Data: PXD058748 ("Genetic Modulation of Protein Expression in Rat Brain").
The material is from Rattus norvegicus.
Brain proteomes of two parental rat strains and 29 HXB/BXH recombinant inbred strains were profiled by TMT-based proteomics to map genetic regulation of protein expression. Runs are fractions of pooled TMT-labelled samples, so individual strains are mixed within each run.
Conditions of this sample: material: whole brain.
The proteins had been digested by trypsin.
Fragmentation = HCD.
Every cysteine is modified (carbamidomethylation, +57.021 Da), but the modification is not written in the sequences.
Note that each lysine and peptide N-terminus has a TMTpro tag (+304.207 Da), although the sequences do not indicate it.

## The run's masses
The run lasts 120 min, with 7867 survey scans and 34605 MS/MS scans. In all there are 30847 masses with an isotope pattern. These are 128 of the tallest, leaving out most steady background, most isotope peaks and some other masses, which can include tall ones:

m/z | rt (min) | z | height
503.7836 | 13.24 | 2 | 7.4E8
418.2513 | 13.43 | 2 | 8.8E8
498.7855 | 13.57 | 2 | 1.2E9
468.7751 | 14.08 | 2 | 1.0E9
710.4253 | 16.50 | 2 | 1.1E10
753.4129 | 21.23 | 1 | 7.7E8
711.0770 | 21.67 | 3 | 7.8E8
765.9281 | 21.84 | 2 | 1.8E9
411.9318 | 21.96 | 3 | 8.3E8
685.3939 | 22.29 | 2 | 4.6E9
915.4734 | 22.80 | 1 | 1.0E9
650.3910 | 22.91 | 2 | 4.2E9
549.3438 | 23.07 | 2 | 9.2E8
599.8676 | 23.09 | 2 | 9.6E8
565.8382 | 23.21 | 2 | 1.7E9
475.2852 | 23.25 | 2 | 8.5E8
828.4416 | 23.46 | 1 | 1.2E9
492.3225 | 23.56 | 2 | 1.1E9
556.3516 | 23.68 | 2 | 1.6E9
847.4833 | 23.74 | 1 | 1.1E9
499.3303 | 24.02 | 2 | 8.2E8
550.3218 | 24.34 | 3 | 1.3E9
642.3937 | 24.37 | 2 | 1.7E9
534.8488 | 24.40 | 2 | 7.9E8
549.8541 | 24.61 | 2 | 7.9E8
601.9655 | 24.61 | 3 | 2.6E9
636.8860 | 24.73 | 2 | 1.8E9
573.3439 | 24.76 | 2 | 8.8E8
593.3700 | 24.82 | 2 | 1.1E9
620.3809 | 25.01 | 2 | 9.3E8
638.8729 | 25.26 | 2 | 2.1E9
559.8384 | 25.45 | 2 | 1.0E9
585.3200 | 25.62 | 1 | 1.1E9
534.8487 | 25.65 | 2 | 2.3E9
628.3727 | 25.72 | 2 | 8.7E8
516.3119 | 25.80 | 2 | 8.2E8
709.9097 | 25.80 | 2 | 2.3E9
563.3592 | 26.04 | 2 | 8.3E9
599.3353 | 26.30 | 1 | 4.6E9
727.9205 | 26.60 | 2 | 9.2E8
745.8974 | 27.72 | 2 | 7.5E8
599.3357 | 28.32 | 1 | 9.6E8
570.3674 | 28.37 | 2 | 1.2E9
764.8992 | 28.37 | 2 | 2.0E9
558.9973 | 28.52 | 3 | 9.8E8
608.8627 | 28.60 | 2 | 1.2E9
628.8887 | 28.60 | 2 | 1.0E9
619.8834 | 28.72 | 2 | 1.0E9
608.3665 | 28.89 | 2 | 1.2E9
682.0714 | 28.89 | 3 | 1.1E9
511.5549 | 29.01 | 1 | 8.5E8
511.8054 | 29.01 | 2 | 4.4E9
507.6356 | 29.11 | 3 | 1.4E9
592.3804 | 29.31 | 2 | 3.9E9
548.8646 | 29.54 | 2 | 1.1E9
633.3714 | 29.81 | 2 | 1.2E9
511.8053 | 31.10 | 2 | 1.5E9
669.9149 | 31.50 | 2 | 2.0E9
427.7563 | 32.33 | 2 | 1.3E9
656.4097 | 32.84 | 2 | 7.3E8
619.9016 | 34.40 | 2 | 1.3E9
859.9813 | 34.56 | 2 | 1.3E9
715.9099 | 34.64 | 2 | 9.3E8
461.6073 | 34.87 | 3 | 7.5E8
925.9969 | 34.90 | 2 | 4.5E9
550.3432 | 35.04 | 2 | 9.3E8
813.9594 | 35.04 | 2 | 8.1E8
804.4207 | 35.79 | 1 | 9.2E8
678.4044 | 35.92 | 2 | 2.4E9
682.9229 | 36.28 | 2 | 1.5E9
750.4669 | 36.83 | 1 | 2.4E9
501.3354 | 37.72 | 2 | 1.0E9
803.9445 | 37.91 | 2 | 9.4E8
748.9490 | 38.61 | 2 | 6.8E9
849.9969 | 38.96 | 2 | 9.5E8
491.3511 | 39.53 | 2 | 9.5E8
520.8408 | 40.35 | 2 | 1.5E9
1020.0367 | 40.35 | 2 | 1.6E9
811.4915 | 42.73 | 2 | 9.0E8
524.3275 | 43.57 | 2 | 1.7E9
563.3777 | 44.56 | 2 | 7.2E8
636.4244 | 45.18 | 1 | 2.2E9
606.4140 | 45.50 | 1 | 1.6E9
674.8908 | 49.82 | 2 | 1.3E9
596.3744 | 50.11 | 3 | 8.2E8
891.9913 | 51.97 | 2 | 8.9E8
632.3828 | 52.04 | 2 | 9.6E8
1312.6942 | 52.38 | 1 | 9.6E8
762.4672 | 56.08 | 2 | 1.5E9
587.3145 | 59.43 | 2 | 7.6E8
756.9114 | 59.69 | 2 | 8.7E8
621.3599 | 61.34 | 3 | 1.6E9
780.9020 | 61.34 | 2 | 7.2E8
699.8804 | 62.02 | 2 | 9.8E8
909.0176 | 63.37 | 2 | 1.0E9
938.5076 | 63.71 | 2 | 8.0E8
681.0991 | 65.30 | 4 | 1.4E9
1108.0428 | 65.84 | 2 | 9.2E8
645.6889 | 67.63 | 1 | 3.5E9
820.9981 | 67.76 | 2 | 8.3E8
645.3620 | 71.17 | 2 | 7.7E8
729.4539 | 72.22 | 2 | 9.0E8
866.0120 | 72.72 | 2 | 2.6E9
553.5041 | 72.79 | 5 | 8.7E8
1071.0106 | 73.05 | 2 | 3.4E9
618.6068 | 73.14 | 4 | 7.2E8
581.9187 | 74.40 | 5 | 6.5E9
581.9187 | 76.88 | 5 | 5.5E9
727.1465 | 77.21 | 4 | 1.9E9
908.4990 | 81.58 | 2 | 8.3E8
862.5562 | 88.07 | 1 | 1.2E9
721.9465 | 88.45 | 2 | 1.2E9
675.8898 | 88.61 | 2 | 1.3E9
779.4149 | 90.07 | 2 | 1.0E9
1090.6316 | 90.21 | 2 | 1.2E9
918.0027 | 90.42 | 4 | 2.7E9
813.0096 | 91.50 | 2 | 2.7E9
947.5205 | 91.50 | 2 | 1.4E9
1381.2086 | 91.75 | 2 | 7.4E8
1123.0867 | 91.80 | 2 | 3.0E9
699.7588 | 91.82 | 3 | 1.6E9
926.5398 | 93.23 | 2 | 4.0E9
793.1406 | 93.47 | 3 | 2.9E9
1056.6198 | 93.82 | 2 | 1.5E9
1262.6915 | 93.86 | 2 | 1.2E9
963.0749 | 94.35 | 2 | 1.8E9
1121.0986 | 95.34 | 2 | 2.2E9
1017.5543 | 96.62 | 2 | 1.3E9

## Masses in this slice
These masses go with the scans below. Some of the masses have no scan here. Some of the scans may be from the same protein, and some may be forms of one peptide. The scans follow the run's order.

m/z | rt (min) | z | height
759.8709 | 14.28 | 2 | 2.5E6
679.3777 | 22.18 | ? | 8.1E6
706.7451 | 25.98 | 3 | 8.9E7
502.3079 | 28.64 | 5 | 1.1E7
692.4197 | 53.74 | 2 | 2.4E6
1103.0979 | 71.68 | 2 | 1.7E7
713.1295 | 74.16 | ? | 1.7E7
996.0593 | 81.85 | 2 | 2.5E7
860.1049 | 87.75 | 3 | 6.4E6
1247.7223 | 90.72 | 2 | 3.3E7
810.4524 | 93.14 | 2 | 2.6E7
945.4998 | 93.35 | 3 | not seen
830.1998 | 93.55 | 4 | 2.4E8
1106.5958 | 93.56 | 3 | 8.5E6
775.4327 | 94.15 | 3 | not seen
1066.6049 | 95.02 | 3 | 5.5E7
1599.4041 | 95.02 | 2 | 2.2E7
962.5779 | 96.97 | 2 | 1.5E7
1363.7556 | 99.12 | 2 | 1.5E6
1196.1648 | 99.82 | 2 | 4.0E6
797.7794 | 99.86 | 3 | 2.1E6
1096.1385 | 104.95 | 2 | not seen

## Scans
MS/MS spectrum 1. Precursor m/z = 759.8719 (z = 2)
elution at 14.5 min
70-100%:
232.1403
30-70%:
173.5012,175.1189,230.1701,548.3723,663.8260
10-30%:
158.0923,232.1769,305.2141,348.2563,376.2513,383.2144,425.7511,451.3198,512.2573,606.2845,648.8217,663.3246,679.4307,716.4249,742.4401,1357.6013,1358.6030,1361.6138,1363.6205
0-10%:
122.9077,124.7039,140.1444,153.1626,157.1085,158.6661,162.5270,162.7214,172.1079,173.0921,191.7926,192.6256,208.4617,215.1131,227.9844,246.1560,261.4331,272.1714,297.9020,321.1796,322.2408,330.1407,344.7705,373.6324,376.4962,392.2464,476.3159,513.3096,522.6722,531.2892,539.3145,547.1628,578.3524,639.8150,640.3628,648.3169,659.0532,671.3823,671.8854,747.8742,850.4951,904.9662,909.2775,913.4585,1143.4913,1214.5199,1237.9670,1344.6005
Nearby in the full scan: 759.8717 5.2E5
Leading candidate: AYTGSESTADGR, 99%
Peak identities: 175.1189 (y1), 232.1403 (y2), 606.2845 (y6), 1143.4913 (y11), 376.2513 (b1), 539.3145 (b2), 640.3628 (b3), 913.4585 (b6), 157.1085 (y1-18), 158.0923 (y1-17), 215.1131 (y2-17), 330.1407 (y3-17), 348.2563 (a1), 305.2141 (whole tag)

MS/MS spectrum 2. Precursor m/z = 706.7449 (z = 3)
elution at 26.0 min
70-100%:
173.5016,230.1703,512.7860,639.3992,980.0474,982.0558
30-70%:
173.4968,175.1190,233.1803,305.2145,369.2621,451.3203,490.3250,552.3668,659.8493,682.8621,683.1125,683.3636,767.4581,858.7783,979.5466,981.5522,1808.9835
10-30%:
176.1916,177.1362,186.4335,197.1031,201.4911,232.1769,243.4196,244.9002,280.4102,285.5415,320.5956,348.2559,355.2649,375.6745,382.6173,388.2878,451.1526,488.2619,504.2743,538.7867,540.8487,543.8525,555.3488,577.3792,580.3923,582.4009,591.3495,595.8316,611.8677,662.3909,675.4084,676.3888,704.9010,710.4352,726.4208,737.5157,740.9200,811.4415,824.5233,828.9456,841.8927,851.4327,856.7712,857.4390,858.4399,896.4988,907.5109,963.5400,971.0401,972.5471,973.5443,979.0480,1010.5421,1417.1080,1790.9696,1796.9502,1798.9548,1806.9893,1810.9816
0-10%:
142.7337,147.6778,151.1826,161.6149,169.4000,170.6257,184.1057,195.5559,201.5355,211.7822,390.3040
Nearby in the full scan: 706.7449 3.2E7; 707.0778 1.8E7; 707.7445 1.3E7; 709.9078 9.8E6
Leading candidate: KLEENEGASTK, 99%
Peak identities: 451.3203 (y1), 552.3668 (y2), 639.3992 (y3), 710.4352 (y4), 767.4581 (y5), 896.4988 (y6), 1010.5421 (y7), 737.5157 (b1), 369.2621 (b1(2+)), 490.3250 (b3(2+)), 611.8677 (b5(2+)), 676.3888 (b6(2+)), 704.9010 (b7(2+)), 305.2145 (whole tag)

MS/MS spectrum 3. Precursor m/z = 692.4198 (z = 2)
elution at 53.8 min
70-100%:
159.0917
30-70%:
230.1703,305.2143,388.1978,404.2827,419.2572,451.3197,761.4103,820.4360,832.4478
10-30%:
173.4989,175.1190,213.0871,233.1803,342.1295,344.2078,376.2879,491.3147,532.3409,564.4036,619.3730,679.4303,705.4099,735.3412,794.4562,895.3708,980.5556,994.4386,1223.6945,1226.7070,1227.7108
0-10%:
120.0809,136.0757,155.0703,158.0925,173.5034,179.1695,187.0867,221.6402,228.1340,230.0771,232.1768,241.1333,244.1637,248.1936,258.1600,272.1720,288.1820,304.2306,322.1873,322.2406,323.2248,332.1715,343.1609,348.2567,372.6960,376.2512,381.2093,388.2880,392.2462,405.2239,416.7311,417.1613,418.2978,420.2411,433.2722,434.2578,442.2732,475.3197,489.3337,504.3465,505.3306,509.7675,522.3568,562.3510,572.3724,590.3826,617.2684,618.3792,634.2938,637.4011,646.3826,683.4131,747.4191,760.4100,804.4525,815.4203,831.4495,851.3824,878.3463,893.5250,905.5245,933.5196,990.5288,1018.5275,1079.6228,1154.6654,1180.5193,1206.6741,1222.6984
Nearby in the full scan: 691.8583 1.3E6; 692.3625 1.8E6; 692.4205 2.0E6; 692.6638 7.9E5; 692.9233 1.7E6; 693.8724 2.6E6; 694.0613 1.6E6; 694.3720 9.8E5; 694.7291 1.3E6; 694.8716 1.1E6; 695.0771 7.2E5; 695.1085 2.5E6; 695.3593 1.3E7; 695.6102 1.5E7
Leading candidate: VSVDDLK, 85%
Peak identities: 451.3197 (y1), 564.4036 (y2), 679.4303 (y3), 794.4562 (y4), 893.5250 (y5), 980.5556 (y6), 404.2827 (b1), 491.3147 (b2), 590.3826 (b3), 705.4099 (b4), 820.4360 (b5), 933.5196 (b6), 572.3724 (b3-18), 376.2879 (a1), 905.5245 (a6), 683.4131 (precursor-18(2+)), 417.1613 (int(SVDD)), 305.2143 (whole tag)

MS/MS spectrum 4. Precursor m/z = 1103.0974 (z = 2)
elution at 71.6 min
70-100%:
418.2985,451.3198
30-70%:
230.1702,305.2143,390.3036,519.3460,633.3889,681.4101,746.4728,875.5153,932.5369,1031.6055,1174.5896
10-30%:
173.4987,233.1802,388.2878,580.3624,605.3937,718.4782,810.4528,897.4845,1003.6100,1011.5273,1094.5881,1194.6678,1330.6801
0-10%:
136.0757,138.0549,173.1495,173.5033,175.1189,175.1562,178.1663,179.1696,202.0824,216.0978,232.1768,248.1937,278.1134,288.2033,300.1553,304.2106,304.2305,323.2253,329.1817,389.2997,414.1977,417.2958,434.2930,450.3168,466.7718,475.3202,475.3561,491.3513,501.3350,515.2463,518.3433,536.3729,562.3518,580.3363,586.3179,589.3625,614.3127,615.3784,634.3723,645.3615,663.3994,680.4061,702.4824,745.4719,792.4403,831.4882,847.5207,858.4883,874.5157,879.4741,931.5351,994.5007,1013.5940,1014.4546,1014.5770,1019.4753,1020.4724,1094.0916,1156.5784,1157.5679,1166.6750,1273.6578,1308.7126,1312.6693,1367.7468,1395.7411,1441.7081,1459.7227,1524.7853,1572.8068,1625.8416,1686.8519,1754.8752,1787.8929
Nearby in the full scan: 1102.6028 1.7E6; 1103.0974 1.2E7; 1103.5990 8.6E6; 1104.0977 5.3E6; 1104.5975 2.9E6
Leading candidate: LTNLEGVYNSETEK, 99%
Peak identities: 451.3198 (y1), 580.3624 (y2), 681.4101 (y3), 810.4528 (y4), 897.4845 (y5), 1011.5273 (y6), 1174.5896 (y7), 1273.6578 (y8), 1330.6801 (y9), 1459.7227 (y10), 1572.8068 (y11), 1686.8519 (y12), 1787.8929 (y13), 418.2985 (b1), 519.3460 (b2), 633.3889 (b3), 746.4728 (b4), 875.5153 (b5), 932.5369 (b6), 1031.6055 (b7), 1194.6678 (b8), 1308.7126 (b9), 1395.7411 (b10), 1524.7853 (b11), 1625.8416 (b12), 1754.8752 (b13), 434.2930 (y1-17), 562.3518 (y2-18), 663.3994 (y3-18), 792.4403 (y4-18), 879.4741 (y5-18), 994.5007 (y6-17), 1156.5784 (y7-18), 1157.5679 (y7-17), 1312.6693 (y9-18), 1441.7081 (y10-18), 501.3350 (b2-18), 615.3784 (b3-18), 858.4883 (b5-17), 1013.5940 (b7-18), 1014.5770 (b7-17), 390.3036 (a1), 491.3513 (a2), 605.3937 (a3), 718.4782 (a4), 847.5207 (a5), 1003.6100 (a7), 1166.6750 (a8), 1367.7468 (a10), 1094.0916 (precursor-18(2+)), 1094.5881 (precursor-17(2+)), 202.0824 (int(NS)), 216.0978 (int(TN)), 278.1134 (int(YN)), 300.1553 (int(LEG)), 329.1817 (int(TNL)), 414.1977 (int(NLEG)), 136.0757 (Y immonium), 305.2143 (whole tag)

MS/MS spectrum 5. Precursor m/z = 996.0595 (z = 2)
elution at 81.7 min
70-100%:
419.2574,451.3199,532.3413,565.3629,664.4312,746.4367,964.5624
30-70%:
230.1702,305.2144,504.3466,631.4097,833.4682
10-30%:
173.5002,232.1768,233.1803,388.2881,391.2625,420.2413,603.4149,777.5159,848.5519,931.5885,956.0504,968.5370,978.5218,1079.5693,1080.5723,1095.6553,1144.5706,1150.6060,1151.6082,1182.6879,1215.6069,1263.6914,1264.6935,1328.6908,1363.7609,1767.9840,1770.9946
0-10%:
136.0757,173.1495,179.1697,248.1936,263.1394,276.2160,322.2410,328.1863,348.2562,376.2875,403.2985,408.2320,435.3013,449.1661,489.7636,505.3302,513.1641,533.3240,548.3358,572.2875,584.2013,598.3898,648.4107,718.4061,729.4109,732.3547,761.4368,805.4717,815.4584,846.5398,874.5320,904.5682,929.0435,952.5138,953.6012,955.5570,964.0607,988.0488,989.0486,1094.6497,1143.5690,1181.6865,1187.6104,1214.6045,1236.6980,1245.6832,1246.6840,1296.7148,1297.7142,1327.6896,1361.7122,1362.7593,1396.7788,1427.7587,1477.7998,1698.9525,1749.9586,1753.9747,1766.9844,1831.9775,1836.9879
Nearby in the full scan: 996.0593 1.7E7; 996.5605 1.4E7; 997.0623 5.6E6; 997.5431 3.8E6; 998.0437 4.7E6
Leading candidate: NLVDSYM[Oxidation]AIVNK, 99%
Peak identities: 451.3199 (y1), 565.3629 (y2), 664.4312 (y3), 777.5159 (y4), 848.5519 (y5), 1245.6832 (y8), 419.2574 (b1), 532.3413 (b2), 631.4097 (b3), 746.4367 (b4), 833.4682 (b5), 1143.5690 (b7), 1214.6045 (b8), 1327.6896 (b9), 548.3358 (y2-17), 931.5885 (y6-64), 1094.6497 (y7-64), 1181.6865 (y8-64), 1296.7148 (y9-64), 729.4109 (b4-17), 815.4584 (b5-18), 978.5218 (b6-18), 1079.5693 (b7-64), 1150.6060 (b8-64), 1263.6914 (b9-64), 1362.7593 (b10-64), 391.2625 (a1), 504.3466 (a2), 603.4149 (a3), 805.4717 (a5), 964.0607 (precursor-64(2+)), 328.1863 (int(LVD)), 513.1641 (int(DSYM[Oxidation])), 136.0757 (Y immonium), 305.2144 (whole tag), 1080.5723 (b7-64 M+1), 1151.6082 (b8-64 M+1), 1246.6840 (y8 M+1), 1264.6935 (b9-64 M+1)

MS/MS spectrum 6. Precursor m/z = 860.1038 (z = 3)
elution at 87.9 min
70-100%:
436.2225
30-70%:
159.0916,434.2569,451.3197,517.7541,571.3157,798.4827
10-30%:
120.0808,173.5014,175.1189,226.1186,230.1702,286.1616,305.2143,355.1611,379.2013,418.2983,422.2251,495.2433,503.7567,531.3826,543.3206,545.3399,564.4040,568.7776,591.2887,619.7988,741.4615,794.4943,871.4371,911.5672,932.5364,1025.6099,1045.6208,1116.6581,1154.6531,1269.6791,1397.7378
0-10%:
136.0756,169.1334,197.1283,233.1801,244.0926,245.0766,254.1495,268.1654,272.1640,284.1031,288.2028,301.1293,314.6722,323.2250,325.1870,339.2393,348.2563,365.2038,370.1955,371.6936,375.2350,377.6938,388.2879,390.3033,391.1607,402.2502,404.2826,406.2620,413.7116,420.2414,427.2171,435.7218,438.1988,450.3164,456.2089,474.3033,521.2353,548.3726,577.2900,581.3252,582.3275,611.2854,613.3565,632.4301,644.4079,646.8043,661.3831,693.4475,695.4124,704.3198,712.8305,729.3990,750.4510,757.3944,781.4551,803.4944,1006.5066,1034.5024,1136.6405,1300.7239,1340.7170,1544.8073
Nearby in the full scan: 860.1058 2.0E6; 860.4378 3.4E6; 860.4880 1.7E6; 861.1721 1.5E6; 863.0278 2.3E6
Leading candidate: EHWNYFGADENLGPVAVSIR, 99%
Peak identities: 175.1189 (y1), 288.2028 (y2), 375.2350 (y3), 474.3033 (y4), 545.3399 (y5), 644.4079 (y6), 741.4615 (y7), 798.4827 (y8), 911.5672 (y9), 1025.6099 (y10), 1154.6531 (y11), 1269.6791 (y12), 1340.7170 (y13), 1397.7378 (y14), 1544.8073 (y15), 434.2569 (b1), 571.3157 (b2), 286.1616 (b2(2+)), 757.3944 (b3), 379.2013 (b3(2+)), 871.4371 (b4), 436.2225 (b4(2+)), 1034.5024 (b5), 517.7541 (b5(2+)), 591.2887 (b6(2+)), 619.7988 (b7(2+)), 712.8305 (b9(2+)), 781.4551 (y8-17), 1136.6405 (y11-18), 370.1955 (b3-18(2+)), 427.2171 (b4-18(2+)), 611.2854 (b7-17(2+)), 646.8043 (b8-17(2+)), 704.3198 (b9-17(2+)), 406.2620 (a1), 543.3206 (a2), 729.3990 (a3), 1006.5066 (a5), 169.1334 (int(PV-28)), 197.1283 (int(PV)), 244.0926 (int(EN)), 245.0766 (int(DE)), 254.1495 (int(GPV)), 268.1654 (int(LGP)), 301.1293 (int(WN)), 325.1870 (int(GPVA)), 391.1607 (int(FGAD)), 120.0808 (F immonium), 136.0756 (Y immonium), 159.0916 (W immonium), 305.2143 (whole tag)

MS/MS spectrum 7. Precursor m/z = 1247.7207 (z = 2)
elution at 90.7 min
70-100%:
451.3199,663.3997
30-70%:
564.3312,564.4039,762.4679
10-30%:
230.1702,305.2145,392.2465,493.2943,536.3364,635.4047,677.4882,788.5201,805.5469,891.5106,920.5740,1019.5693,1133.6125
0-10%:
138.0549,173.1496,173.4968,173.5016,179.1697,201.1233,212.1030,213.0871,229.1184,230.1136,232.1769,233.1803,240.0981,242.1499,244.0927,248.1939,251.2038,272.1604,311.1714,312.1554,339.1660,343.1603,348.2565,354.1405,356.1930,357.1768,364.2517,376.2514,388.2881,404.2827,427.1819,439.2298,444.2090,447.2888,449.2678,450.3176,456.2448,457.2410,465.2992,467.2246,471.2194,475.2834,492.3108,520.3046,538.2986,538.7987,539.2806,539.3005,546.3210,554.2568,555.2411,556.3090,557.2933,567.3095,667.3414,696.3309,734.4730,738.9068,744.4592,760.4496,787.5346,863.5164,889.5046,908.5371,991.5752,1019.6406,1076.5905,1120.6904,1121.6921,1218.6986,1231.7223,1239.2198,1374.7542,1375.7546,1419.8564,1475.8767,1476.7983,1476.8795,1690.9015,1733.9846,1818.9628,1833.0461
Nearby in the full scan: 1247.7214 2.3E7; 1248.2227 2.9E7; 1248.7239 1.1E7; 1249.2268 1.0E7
Leading candidate: STAVVEQGGIQTVDQLIK, 99%
Peak identities: 451.3199 (y1), 564.4039 (y2), 677.4882 (y3), 805.5469 (y4), 920.5740 (y5), 1019.6406 (y6), 1120.6904 (y7), 1475.8767 (y11), 392.2465 (b1), 493.2943 (b2), 564.3312 (b3), 663.3997 (b4), 762.4679 (b5), 891.5106 (b6), 1019.5693 (b7), 1076.5905 (b8), 1133.6125 (b9), 1374.7542 (b11), 787.5346 (y4-18), 788.5201 (y4-17), 1231.7223 (y8-17), 475.2834 (b2-18), 546.3210 (b3-18), 744.4592 (b5-18), 364.2517 (a1), 465.2992 (a2), 536.3364 (a3), 635.4047 (a4), 734.4730 (a5), 863.5164 (a6), 991.5752 (a7), 1239.2198 (precursor-17(2+)), 201.1233 (int(TV)), 212.1030 (int(QT-18)), 229.1184 (int(VE)), 230.1136 (int(QT)), 242.1499 (int(IQ)), 244.0927 (int(DQ)), 272.1604 (int(TAV)), 339.1660 (int(VEQ-18)), 343.1603 (int(VDQ)), 356.1930 (int(QGGI)), 357.1768 (int(VEQ)), 444.2090 (int(QTVD)), 456.2448 (int(VVEQ)), 305.2145 (whole tag), 1121.6921 (y7 M+1), 1476.8795 (y11 M+1)

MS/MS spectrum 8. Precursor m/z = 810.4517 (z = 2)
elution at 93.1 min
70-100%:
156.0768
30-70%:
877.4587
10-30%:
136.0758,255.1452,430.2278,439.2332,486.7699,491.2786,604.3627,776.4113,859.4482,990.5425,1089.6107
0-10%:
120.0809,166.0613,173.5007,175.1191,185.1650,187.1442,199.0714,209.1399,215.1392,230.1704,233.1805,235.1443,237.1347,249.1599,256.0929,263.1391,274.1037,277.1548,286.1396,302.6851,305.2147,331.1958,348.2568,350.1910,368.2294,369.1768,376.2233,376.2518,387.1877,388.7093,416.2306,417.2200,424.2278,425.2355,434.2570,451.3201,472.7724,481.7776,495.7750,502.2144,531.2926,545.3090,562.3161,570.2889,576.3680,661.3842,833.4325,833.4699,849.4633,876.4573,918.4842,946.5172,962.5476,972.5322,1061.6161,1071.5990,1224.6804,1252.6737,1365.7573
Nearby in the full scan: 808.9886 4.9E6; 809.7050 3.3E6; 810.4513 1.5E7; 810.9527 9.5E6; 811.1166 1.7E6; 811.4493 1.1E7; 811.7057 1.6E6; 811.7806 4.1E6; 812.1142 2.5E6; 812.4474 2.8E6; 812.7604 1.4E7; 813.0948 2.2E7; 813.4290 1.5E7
Leading candidate: ADIGDTIVYLVH, 99%
Peak identities: 156.0768 (y1), 255.1452 (y2), 368.2294 (y3), 531.2926 (y4), 376.2518 (b1), 491.2786 (b2), 604.3627 (b3), 661.3842 (b4), 776.4113 (b5), 877.4587 (b6), 990.5425 (b7), 1089.6107 (b8), 1252.6737 (b9), 1365.7573 (b10), 237.1347 (y2-18), 859.4482 (b6-18), 972.5322 (b7-18), 1071.5990 (b8-18), 348.2568 (a1), 576.3680 (a3), 849.4633 (a6), 962.5476 (a7), 1061.6161 (a8), 1224.6804 (a9), 187.1442 (int(TI-28)), 215.1392 (int(TI)), 235.1443 (int(VY-28)), 249.1599 (int(YL-28)), 256.0929 (int(GDT-18)), 263.1391 (int(VY)), 274.1037 (int(GDT)), 277.1548 (int(YL)), 286.1396 (int(DIG)), 376.2233 (int(IVY)), 387.1877 (int(IGDT)), 136.0758 (Y immonium), 305.2147 (whole tag)

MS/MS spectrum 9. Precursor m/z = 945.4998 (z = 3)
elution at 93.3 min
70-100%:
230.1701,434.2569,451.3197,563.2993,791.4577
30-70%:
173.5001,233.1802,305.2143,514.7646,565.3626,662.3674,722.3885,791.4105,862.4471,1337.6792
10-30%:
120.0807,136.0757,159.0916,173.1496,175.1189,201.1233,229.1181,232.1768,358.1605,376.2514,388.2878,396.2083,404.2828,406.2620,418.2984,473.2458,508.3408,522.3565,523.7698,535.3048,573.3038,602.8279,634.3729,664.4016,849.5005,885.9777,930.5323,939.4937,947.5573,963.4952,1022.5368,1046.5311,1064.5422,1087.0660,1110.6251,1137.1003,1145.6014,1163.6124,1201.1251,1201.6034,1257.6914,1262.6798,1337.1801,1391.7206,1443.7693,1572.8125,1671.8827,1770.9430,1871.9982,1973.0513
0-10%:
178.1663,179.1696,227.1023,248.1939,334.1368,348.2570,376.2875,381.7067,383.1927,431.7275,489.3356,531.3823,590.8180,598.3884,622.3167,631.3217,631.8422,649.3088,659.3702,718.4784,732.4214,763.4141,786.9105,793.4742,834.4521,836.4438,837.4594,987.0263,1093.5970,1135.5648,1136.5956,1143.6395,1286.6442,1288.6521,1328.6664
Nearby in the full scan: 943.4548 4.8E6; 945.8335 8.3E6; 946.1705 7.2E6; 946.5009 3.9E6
Leading candidate: EEVEATTVVEWFYRPEGGK, 99%
Peak identities: 451.3197 (y1), 508.3408 (y2), 565.3626 (y3), 791.4577 (y5), 947.5573 (y6), 1110.6251 (y7), 1257.6914 (y8), 1443.7693 (y9), 722.3885 (y9(2+)), 1572.8125 (y10), 786.9105 (y10(2+)), 1671.8827 (y11), 836.4438 (y11(2+)), 1770.9430 (y12), 885.9777 (y12(2+)), 1871.9982 (y13), 1973.0513 (y14), 987.0263 (y14(2+)), 1087.0660 (y16(2+)), 1136.5956 (y17(2+)), 1201.1251 (y18(2+)), 434.2569 (b1), 563.2993 (b2), 662.3674 (b3), 791.4105 (b4), 862.4471 (b5), 963.4952 (b6), 1064.5422 (b7), 1163.6124 (b8), 1262.6798 (b9), 1391.7206 (b10), 1135.5648 (b16(2+)), 930.5323 (y6-17), 1093.5970 (y7-17), 1046.5311 (b7-18), 1145.6014 (b8-18), 406.2620 (a1), 535.3048 (a2), 634.3729 (a3), 763.4141 (a4), 834.4521 (a5), 939.4937 (precursor-18(3+)), 201.1233 (int(TV)), 227.1023 (int(PE)), 229.1181 (int(EV)), 358.1605 (int(EVE)), 120.0807 (F immonium), 136.0757 (Y immonium), 159.0916 (W immonium), 305.2143 (whole tag), 1137.1003 (y17(2+) M+1)

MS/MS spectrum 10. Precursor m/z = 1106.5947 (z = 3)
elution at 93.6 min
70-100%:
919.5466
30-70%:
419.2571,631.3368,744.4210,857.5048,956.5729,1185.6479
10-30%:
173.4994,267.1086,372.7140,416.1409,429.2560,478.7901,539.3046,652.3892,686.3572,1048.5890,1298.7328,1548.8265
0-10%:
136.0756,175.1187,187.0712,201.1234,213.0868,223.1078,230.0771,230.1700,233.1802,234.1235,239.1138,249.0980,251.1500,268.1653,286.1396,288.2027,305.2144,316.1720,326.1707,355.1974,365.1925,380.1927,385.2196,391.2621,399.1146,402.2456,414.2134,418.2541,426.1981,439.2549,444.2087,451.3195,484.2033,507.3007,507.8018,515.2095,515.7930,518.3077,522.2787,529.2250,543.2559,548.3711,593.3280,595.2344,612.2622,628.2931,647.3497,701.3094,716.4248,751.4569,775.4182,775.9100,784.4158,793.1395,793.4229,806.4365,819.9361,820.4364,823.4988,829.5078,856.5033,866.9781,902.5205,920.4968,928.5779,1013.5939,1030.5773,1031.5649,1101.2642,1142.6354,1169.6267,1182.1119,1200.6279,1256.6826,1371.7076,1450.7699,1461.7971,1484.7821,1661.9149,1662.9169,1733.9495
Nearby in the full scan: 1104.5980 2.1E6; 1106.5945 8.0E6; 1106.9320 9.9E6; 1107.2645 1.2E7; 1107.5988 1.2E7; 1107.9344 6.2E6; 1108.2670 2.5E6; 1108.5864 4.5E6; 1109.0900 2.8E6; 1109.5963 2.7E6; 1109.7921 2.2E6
Leading candidate: NPDILVGENDLTALSYLHEPAVLHNLR, 99%
Peak identities: 175.1187 (y1), 288.2027 (y2), 402.2456 (y3), 539.3046 (y4), 652.3892 (y5), 751.4569 (y6), 919.5466 (y8), 1048.5890 (y9), 1185.6479 (y10), 593.3280 (y10(2+)), 1298.7328 (y11), 1461.7971 (y12), 1548.8265 (y13), 1661.9149 (y14), 866.9781 (y15(2+)), 1031.5649 (y18(2+)), 419.2571 (b1), 631.3368 (b3), 744.4210 (b4), 857.5048 (b5), 956.5729 (b6), 1013.5939 (b7), 1142.6354 (b8), 1256.6826 (b9), 1371.7076 (b10), 1484.7821 (b11), 385.2196 (y3-17), 522.2787 (y4-17), 902.5205 (y8-17), 1030.5773 (y9-18), 515.7930 (y9-18(2+)), 391.2621 (a1), 716.4248 (a4), 829.5078 (a5), 928.5779 (a6), 187.0712 (int(GE)), 201.1234 (int(LS)), 213.0868 (int(PD)), 230.0771 (int(ND)), 239.1138 (int(HE-28)), 249.0980 (int(HE-18)), 251.1500 (int(LH)), 267.1086 (int(HE)), 268.1653 (int(PAV)), 286.1396 (int(VGE)), 326.1707 (int(PDI)), 365.1925 (int(LHN)), 380.1927 (int(LHE)), 414.2134 (int(YLH)), 416.1409 (int(GEND)), 439.2549 (int(PDIL)), 444.2087 (int(NDLT)), 518.3077 (int(PAVLH)), 543.2559 (int(YLHE)), 136.0756 (Y immonium), 305.2144 (whole tag), 1662.9169 (y14 M+1)

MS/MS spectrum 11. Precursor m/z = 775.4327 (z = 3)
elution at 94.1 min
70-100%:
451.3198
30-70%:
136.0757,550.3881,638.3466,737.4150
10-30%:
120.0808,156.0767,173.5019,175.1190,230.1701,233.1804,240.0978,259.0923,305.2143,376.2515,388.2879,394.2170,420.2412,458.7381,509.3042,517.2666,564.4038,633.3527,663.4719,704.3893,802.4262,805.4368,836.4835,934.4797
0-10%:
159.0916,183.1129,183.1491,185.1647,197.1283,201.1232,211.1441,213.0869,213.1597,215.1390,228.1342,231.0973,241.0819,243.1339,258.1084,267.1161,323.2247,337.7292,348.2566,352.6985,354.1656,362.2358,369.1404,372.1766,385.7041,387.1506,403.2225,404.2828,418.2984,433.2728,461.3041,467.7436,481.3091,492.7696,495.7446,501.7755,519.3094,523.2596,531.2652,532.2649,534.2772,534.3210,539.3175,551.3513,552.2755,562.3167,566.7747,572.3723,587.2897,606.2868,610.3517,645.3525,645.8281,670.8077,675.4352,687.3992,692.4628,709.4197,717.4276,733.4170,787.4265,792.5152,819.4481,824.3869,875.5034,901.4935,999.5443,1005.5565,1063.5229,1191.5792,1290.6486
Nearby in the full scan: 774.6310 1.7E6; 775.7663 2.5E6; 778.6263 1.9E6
Leading candidate: DVNATEEQVLEEIVK, 99%
Peak identities: 451.3198 (y1), 550.3881 (y2), 663.4719 (y3), 792.5152 (y4), 420.2412 (b1), 519.3094 (b2), 633.3527 (b3), 704.3893 (b4), 805.4368 (b5), 934.4797 (b6), 1063.5229 (b7), 1191.5792 (b8), 1290.6486 (b9), 687.3992 (y9-17(2+)), 787.4265 (b5-18), 354.1656 (int(LEE-18)), 369.1404 (int(EEQ-18)), 372.1766 (int(LEE)), 387.1506 (int(EEQ)), 305.2143 (whole tag)

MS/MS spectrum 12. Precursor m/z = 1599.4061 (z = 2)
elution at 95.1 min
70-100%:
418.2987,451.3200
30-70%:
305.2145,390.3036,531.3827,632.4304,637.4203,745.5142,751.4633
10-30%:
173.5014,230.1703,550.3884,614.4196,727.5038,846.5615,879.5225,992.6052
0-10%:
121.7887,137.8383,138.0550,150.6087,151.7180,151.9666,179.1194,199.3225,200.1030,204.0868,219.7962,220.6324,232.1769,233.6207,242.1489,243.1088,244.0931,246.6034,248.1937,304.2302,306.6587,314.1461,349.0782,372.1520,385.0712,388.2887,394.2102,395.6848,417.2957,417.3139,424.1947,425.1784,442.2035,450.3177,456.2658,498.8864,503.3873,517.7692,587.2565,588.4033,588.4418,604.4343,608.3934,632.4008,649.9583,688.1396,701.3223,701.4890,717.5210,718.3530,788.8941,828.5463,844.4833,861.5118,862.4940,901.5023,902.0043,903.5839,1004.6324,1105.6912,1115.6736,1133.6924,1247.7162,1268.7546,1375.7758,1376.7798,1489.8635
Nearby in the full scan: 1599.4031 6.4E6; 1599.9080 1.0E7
Leading candidate: IITITGTQDQIQNAQYLLQNSVK, 99%
Peak identities: 451.3200 (y1), 550.3884 (y2), 637.4203 (y3), 751.4633 (y4), 879.5225 (y5), 992.6052 (y6), 1105.6912 (y7), 1268.7546 (y8), 418.2987 (b1), 531.3827 (b2), 632.4304 (b3), 745.5142 (b4), 846.5615 (b5), 903.5839 (b6), 1004.6324 (b7), 1247.7162 (b9), 1375.7758 (b10), 861.5118 (y5-18), 862.4940 (y5-17), 614.4196 (b3-18), 727.5038 (b4-18), 828.5463 (b5-18), 1115.6736 (b8-17), 390.3036 (a1), 503.3873 (a2), 604.4343 (a3), 717.5210 (a4), 200.1030 (int(AQ)), 242.1489 (int(QI)), 243.1088 (int(QN)), 244.0931 (int(QD)), 314.1461 (int(QNA)), 372.1520 (int(QDQ)), 442.2035 (int(QNAQ)), 305.2145 (whole tag), 1376.7798 (b10 M+1)

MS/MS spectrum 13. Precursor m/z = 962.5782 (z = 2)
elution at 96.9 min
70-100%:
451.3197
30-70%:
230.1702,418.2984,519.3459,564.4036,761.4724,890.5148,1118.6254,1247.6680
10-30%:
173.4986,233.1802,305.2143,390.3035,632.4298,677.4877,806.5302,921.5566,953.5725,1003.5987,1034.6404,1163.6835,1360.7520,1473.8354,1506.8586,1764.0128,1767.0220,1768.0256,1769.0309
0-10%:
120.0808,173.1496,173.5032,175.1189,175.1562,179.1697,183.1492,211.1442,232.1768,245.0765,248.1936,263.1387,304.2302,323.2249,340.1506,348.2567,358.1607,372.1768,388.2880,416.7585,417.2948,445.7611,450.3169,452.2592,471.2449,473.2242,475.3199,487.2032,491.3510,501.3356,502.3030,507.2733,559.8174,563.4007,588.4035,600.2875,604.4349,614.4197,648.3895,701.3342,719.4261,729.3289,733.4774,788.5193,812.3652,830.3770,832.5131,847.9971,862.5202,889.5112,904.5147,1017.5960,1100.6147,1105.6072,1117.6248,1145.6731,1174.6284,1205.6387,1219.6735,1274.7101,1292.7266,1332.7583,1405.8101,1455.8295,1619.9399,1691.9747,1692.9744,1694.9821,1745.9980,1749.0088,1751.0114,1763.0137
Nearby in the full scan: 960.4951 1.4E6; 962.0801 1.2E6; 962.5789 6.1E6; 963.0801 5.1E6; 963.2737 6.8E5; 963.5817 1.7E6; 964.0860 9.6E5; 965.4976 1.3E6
Leading candidate: LTLEELDEIIK, 99%
Peak identities: 451.3197 (y1), 564.4036 (y2), 677.4877 (y3), 806.5302 (y4), 921.5566 (y5), 1034.6404 (y6), 1163.6835 (y7), 1292.7266 (y8), 1405.8101 (y9), 1506.8586 (y10), 418.2984 (b1), 519.3459 (b2), 632.4298 (b3), 761.4724 (b4), 890.5148 (b5), 1003.5987 (b6), 1118.6254 (b7), 1247.6680 (b8), 1360.7520 (b9), 1473.8354 (b10), 788.5193 (y4-18), 1145.6731 (y7-18), 1274.7101 (y8-18), 501.3356 (b2-18), 614.4197 (b3-18), 1100.6147 (b7-18), 1455.8295 (b10-18), 390.3035 (a1), 491.3510 (a2), 604.4349 (a3), 733.4774 (a4), 862.5202 (a5), 1219.6735 (a8), 1332.7583 (a9), 953.5725 (precursor-18(2+)), 245.0765 (int(DE)), 340.1506 (int(ELD-18)), 358.1607 (int(ELD)), 372.1768 (int(LEE)), 471.2449 (int(LDEI)), 473.2242 (int(TLEE)), 487.2032 (int(EELD)), 305.2143 (whole tag)

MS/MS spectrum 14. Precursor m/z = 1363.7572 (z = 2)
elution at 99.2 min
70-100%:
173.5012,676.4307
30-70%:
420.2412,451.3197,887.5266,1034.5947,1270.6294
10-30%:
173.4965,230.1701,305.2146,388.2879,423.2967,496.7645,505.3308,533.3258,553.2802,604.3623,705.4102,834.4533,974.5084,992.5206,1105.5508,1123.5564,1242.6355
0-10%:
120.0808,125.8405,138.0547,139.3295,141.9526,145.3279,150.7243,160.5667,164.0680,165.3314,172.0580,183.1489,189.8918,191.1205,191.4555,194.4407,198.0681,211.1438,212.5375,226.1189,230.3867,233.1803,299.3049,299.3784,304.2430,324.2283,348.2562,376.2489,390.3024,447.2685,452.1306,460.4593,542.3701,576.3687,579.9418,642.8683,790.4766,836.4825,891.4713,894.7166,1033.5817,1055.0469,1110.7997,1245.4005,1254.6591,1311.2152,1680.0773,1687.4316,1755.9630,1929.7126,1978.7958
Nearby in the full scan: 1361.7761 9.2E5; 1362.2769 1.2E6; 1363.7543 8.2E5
Leading candidate: DLATEGTMFPLLVFPNPQK, 99%
Peak identities: 451.3197 (y1), 676.4307 (y3), 790.4766 (y4), 887.5266 (y5), 1034.5947 (y6), 420.2412 (b1), 533.3258 (b2), 604.3623 (b3), 705.4102 (b4), 834.4533 (b5), 891.4713 (b6), 992.5206 (b7), 1123.5564 (b8), 1270.6294 (b9), 974.5084 (b7-18), 1105.5508 (b8-18), 505.3308 (a2), 576.3687 (a3), 1242.6355 (a9), 183.1489 (int(PL-28)), 211.1438 (int(PL)), 226.1189 (int(PQ)), 324.2283 (int(PLL)), 423.2967 (int(PLLV)), 120.0808 (F immonium), 305.2146 (whole tag)

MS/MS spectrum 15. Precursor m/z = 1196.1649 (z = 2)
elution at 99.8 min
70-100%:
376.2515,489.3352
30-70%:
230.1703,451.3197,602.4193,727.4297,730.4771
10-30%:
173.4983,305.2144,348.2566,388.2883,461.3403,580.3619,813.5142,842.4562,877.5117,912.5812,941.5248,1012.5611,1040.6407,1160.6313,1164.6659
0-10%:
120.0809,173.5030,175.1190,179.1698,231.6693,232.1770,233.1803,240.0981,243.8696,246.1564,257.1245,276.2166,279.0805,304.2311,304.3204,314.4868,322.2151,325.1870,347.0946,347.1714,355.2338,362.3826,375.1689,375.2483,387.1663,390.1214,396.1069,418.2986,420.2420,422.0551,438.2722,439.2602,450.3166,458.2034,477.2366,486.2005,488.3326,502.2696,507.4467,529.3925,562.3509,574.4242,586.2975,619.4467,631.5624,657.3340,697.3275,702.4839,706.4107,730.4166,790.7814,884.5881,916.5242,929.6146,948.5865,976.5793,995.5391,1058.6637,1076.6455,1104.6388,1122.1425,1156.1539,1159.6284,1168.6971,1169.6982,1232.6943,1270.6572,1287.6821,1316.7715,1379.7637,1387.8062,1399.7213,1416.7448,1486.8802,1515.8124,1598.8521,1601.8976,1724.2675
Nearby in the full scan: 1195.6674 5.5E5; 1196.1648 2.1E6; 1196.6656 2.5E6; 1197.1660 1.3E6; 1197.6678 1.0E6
Leading candidate: ALLQM[Oxidation]VQQFAVDFEK, 99%
Peak identities: 451.3197 (y1), 580.3619 (y2), 727.4297 (y3), 842.4562 (y4), 941.5248 (y5), 1012.5611 (y6), 1159.6284 (y7), 1287.6821 (y8), 376.2515 (b1), 489.3352 (b2), 602.4193 (b3), 730.4771 (b4), 877.5117 (b5), 976.5793 (b6), 1104.6388 (b7), 1232.6943 (b8), 1379.7637 (b9), 562.3509 (y2-18), 995.5391 (y6-17), 1270.6572 (y8-17), 813.5142 (b5-64), 912.5812 (b6-64), 1040.6407 (b7-64), 1168.6971 (b8-64), 348.2566 (a1), 461.3403 (a2), 574.4242 (a3), 702.4839 (a4), 948.5865 (a6), 1076.6455 (a7), 257.1245 (int(QQ)), 347.1714 (int(QFA)), 355.2338 (int(LLQ)), 375.1689 (int(QM[Oxidation]V)), 502.2696 (int(LLQM[Oxidation])), 120.0809 (F immonium), 305.2144 (whole tag), 1160.6313 (y7 M+1), 1169.6982 (b8-64 M+1)

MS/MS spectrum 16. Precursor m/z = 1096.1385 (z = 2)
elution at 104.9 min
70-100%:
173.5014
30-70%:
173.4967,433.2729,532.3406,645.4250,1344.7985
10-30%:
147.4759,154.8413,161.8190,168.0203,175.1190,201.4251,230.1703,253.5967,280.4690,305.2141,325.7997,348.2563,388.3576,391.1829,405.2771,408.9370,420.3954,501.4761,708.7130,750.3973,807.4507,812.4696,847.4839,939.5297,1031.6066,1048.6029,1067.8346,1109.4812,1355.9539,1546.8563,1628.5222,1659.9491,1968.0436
Leading candidate: QVLSDLAIQIYQQLVR, 90%
Peak identities: 175.1190 (y1), 1344.7985 (y11), 1546.8563 (y13), 1659.9491 (y14), 433.2729 (b1), 532.3406 (b2), 645.4250 (b3), 847.4839 (b5), 1031.6066 (b7), 405.2771 (a1), 305.2141 (whole tag)

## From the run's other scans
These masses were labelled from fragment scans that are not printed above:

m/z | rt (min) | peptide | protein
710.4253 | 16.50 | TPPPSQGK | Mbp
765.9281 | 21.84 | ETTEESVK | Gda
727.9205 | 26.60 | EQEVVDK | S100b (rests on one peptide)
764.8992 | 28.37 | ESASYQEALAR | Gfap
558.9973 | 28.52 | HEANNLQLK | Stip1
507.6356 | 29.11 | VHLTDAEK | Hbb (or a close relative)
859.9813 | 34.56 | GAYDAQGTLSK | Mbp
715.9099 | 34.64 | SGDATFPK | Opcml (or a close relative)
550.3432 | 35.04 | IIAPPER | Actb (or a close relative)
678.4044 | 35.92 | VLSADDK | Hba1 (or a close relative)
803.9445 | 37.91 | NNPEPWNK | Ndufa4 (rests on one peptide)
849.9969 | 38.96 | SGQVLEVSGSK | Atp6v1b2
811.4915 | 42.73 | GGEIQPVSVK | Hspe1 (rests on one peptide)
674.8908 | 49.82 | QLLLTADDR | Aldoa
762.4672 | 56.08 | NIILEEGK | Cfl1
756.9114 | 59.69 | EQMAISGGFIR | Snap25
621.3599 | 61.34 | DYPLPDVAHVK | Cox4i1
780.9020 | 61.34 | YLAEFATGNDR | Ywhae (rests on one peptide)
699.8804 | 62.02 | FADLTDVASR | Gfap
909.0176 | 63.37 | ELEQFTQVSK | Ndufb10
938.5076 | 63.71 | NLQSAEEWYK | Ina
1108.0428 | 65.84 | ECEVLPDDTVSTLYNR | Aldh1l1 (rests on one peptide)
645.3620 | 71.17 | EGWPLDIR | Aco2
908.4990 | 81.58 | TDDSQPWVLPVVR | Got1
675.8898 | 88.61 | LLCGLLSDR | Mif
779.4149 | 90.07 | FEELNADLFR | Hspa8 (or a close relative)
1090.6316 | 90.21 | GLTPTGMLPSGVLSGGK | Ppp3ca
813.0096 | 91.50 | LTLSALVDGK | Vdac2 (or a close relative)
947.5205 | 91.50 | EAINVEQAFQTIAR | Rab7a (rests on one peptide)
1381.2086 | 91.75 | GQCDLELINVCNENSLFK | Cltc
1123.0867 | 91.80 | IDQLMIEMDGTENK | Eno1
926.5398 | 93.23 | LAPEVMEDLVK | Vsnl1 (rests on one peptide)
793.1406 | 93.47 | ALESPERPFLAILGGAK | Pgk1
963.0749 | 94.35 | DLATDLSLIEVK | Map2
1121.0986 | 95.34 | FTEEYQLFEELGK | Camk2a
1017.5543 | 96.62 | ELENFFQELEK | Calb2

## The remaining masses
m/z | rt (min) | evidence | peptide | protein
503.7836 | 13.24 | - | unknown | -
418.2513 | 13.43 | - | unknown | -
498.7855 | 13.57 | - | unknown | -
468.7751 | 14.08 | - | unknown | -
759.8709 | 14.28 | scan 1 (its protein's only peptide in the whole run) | AYTGSESTADGR | Uncharacterized protein KIAA0930 homolog (Q4G008) (rests on one peptide)
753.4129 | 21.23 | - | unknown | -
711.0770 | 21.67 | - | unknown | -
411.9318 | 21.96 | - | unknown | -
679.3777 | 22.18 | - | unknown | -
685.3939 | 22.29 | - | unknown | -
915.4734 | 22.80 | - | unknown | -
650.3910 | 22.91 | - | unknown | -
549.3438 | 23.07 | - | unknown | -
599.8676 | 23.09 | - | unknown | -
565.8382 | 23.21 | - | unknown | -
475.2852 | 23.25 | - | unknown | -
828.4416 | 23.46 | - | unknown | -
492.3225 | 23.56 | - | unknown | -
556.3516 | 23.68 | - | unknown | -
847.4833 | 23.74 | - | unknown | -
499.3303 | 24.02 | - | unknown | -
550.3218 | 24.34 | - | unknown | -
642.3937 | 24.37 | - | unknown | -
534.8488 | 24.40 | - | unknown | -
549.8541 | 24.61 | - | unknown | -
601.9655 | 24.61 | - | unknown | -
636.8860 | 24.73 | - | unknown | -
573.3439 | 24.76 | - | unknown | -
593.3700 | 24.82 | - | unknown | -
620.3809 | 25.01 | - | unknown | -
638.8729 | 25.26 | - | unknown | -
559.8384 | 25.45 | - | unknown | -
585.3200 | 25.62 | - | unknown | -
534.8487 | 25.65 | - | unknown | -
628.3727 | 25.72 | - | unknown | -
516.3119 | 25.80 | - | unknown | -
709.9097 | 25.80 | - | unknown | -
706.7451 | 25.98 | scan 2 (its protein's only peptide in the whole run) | KLEENEGASTK | Uba2 (rests on one peptide)
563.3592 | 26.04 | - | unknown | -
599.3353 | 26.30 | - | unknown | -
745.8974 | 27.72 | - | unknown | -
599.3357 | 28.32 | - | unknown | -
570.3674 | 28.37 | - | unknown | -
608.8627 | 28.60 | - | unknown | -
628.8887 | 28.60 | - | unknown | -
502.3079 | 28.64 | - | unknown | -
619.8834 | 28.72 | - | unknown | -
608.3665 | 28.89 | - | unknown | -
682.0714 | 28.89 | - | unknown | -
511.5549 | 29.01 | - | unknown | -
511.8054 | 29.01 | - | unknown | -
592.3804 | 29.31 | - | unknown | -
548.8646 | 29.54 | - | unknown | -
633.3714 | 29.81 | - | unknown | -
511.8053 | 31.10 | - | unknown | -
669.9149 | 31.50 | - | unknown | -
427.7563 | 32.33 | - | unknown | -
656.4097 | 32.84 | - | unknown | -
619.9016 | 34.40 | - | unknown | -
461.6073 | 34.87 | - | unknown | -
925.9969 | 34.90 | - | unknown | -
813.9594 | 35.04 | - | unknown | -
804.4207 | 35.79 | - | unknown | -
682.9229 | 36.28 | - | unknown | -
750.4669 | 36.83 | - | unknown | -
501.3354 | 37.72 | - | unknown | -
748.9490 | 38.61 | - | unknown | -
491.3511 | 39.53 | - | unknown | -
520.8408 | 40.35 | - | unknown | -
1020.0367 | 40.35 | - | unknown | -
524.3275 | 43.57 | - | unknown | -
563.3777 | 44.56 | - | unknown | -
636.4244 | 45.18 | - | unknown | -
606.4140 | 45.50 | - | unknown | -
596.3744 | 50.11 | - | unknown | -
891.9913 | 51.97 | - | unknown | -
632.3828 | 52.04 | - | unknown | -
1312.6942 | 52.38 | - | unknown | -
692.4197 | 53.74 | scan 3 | VSVDDLK | Lama4
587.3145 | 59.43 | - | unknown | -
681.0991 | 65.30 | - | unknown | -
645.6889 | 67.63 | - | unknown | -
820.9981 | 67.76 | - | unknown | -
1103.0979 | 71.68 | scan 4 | LTNLEGVYNSETEK | Myo5a
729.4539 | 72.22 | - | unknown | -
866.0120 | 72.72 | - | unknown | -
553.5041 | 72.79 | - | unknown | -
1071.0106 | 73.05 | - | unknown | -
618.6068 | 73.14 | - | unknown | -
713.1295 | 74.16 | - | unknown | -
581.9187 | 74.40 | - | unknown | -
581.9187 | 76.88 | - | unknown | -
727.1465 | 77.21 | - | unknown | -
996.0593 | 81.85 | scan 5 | NLVDSYM[Oxidation]AIVNK | Dnm1
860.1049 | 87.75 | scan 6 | EHWNYFGADENLGPVAVSIR | Sipa1l1
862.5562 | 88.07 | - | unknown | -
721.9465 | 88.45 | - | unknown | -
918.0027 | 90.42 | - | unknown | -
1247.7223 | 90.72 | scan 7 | STAVVEQGGIQTVDQLIK | Pdcd6ip
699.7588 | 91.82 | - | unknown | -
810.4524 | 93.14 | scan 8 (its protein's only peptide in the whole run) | ADIGDTIVYLVH | Lars1 (rests on one peptide)
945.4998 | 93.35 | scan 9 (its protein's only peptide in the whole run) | EEVEATTVVEWFYRPEGGK | Scn3b (rests on one peptide)
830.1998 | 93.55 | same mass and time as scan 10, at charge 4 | NPDILVGENDLTALSYLHEPAVLHNLR | Myo5a
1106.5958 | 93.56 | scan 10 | NPDILVGENDLTALSYLHEPAVLHNLR | Myo5a
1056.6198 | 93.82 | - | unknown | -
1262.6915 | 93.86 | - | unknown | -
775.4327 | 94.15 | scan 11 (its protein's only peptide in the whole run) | DVNATEEQVLEEIVK | Acss3 (rests on one peptide)
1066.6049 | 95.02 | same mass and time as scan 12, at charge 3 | IITITGTQDQIQNAQYLLQNSVK | Hnrnpk
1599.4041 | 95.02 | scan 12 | IITITGTQDQIQNAQYLLQNSVK | Hnrnpk
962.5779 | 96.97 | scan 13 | LTLEELDEIIK | Lama4
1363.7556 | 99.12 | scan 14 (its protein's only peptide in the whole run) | DLATEGTMFPLLVFPNPQK | Vps13d (rests on one peptide)
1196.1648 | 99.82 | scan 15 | ALLQM[Oxidation]VQQFAVDFEK | Dnm1 (or a close relative)
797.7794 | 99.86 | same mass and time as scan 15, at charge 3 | ALLQM[Oxidation]VQQFAVDFEK | Dnm1 (or a close relative)
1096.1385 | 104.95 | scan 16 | QVLSDLAIQIYQQLVR | Myo5a

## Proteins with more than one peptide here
- Scans 3 and 13: 2 peptides of Laminin subunit alpha-4 (Lama4, F1LTF8). These scans cover residues 539-549 and 843-849 of its 1817 residues.
- Scans 4, 10 and 16: 3 peptides of Unconventional myosin-Va (Myo5a, Q9QYF3). These scans cover residues 64-90, 950-963 and 1573-1588 of its 1828 residues.
- Scans 5 and 15: 2 peptides of Dynamin-1 (Dnm1, P21575). These scans cover residues 328-342 and 664-675 of its 864 residues. 1 of the peptides could also come from a close relative.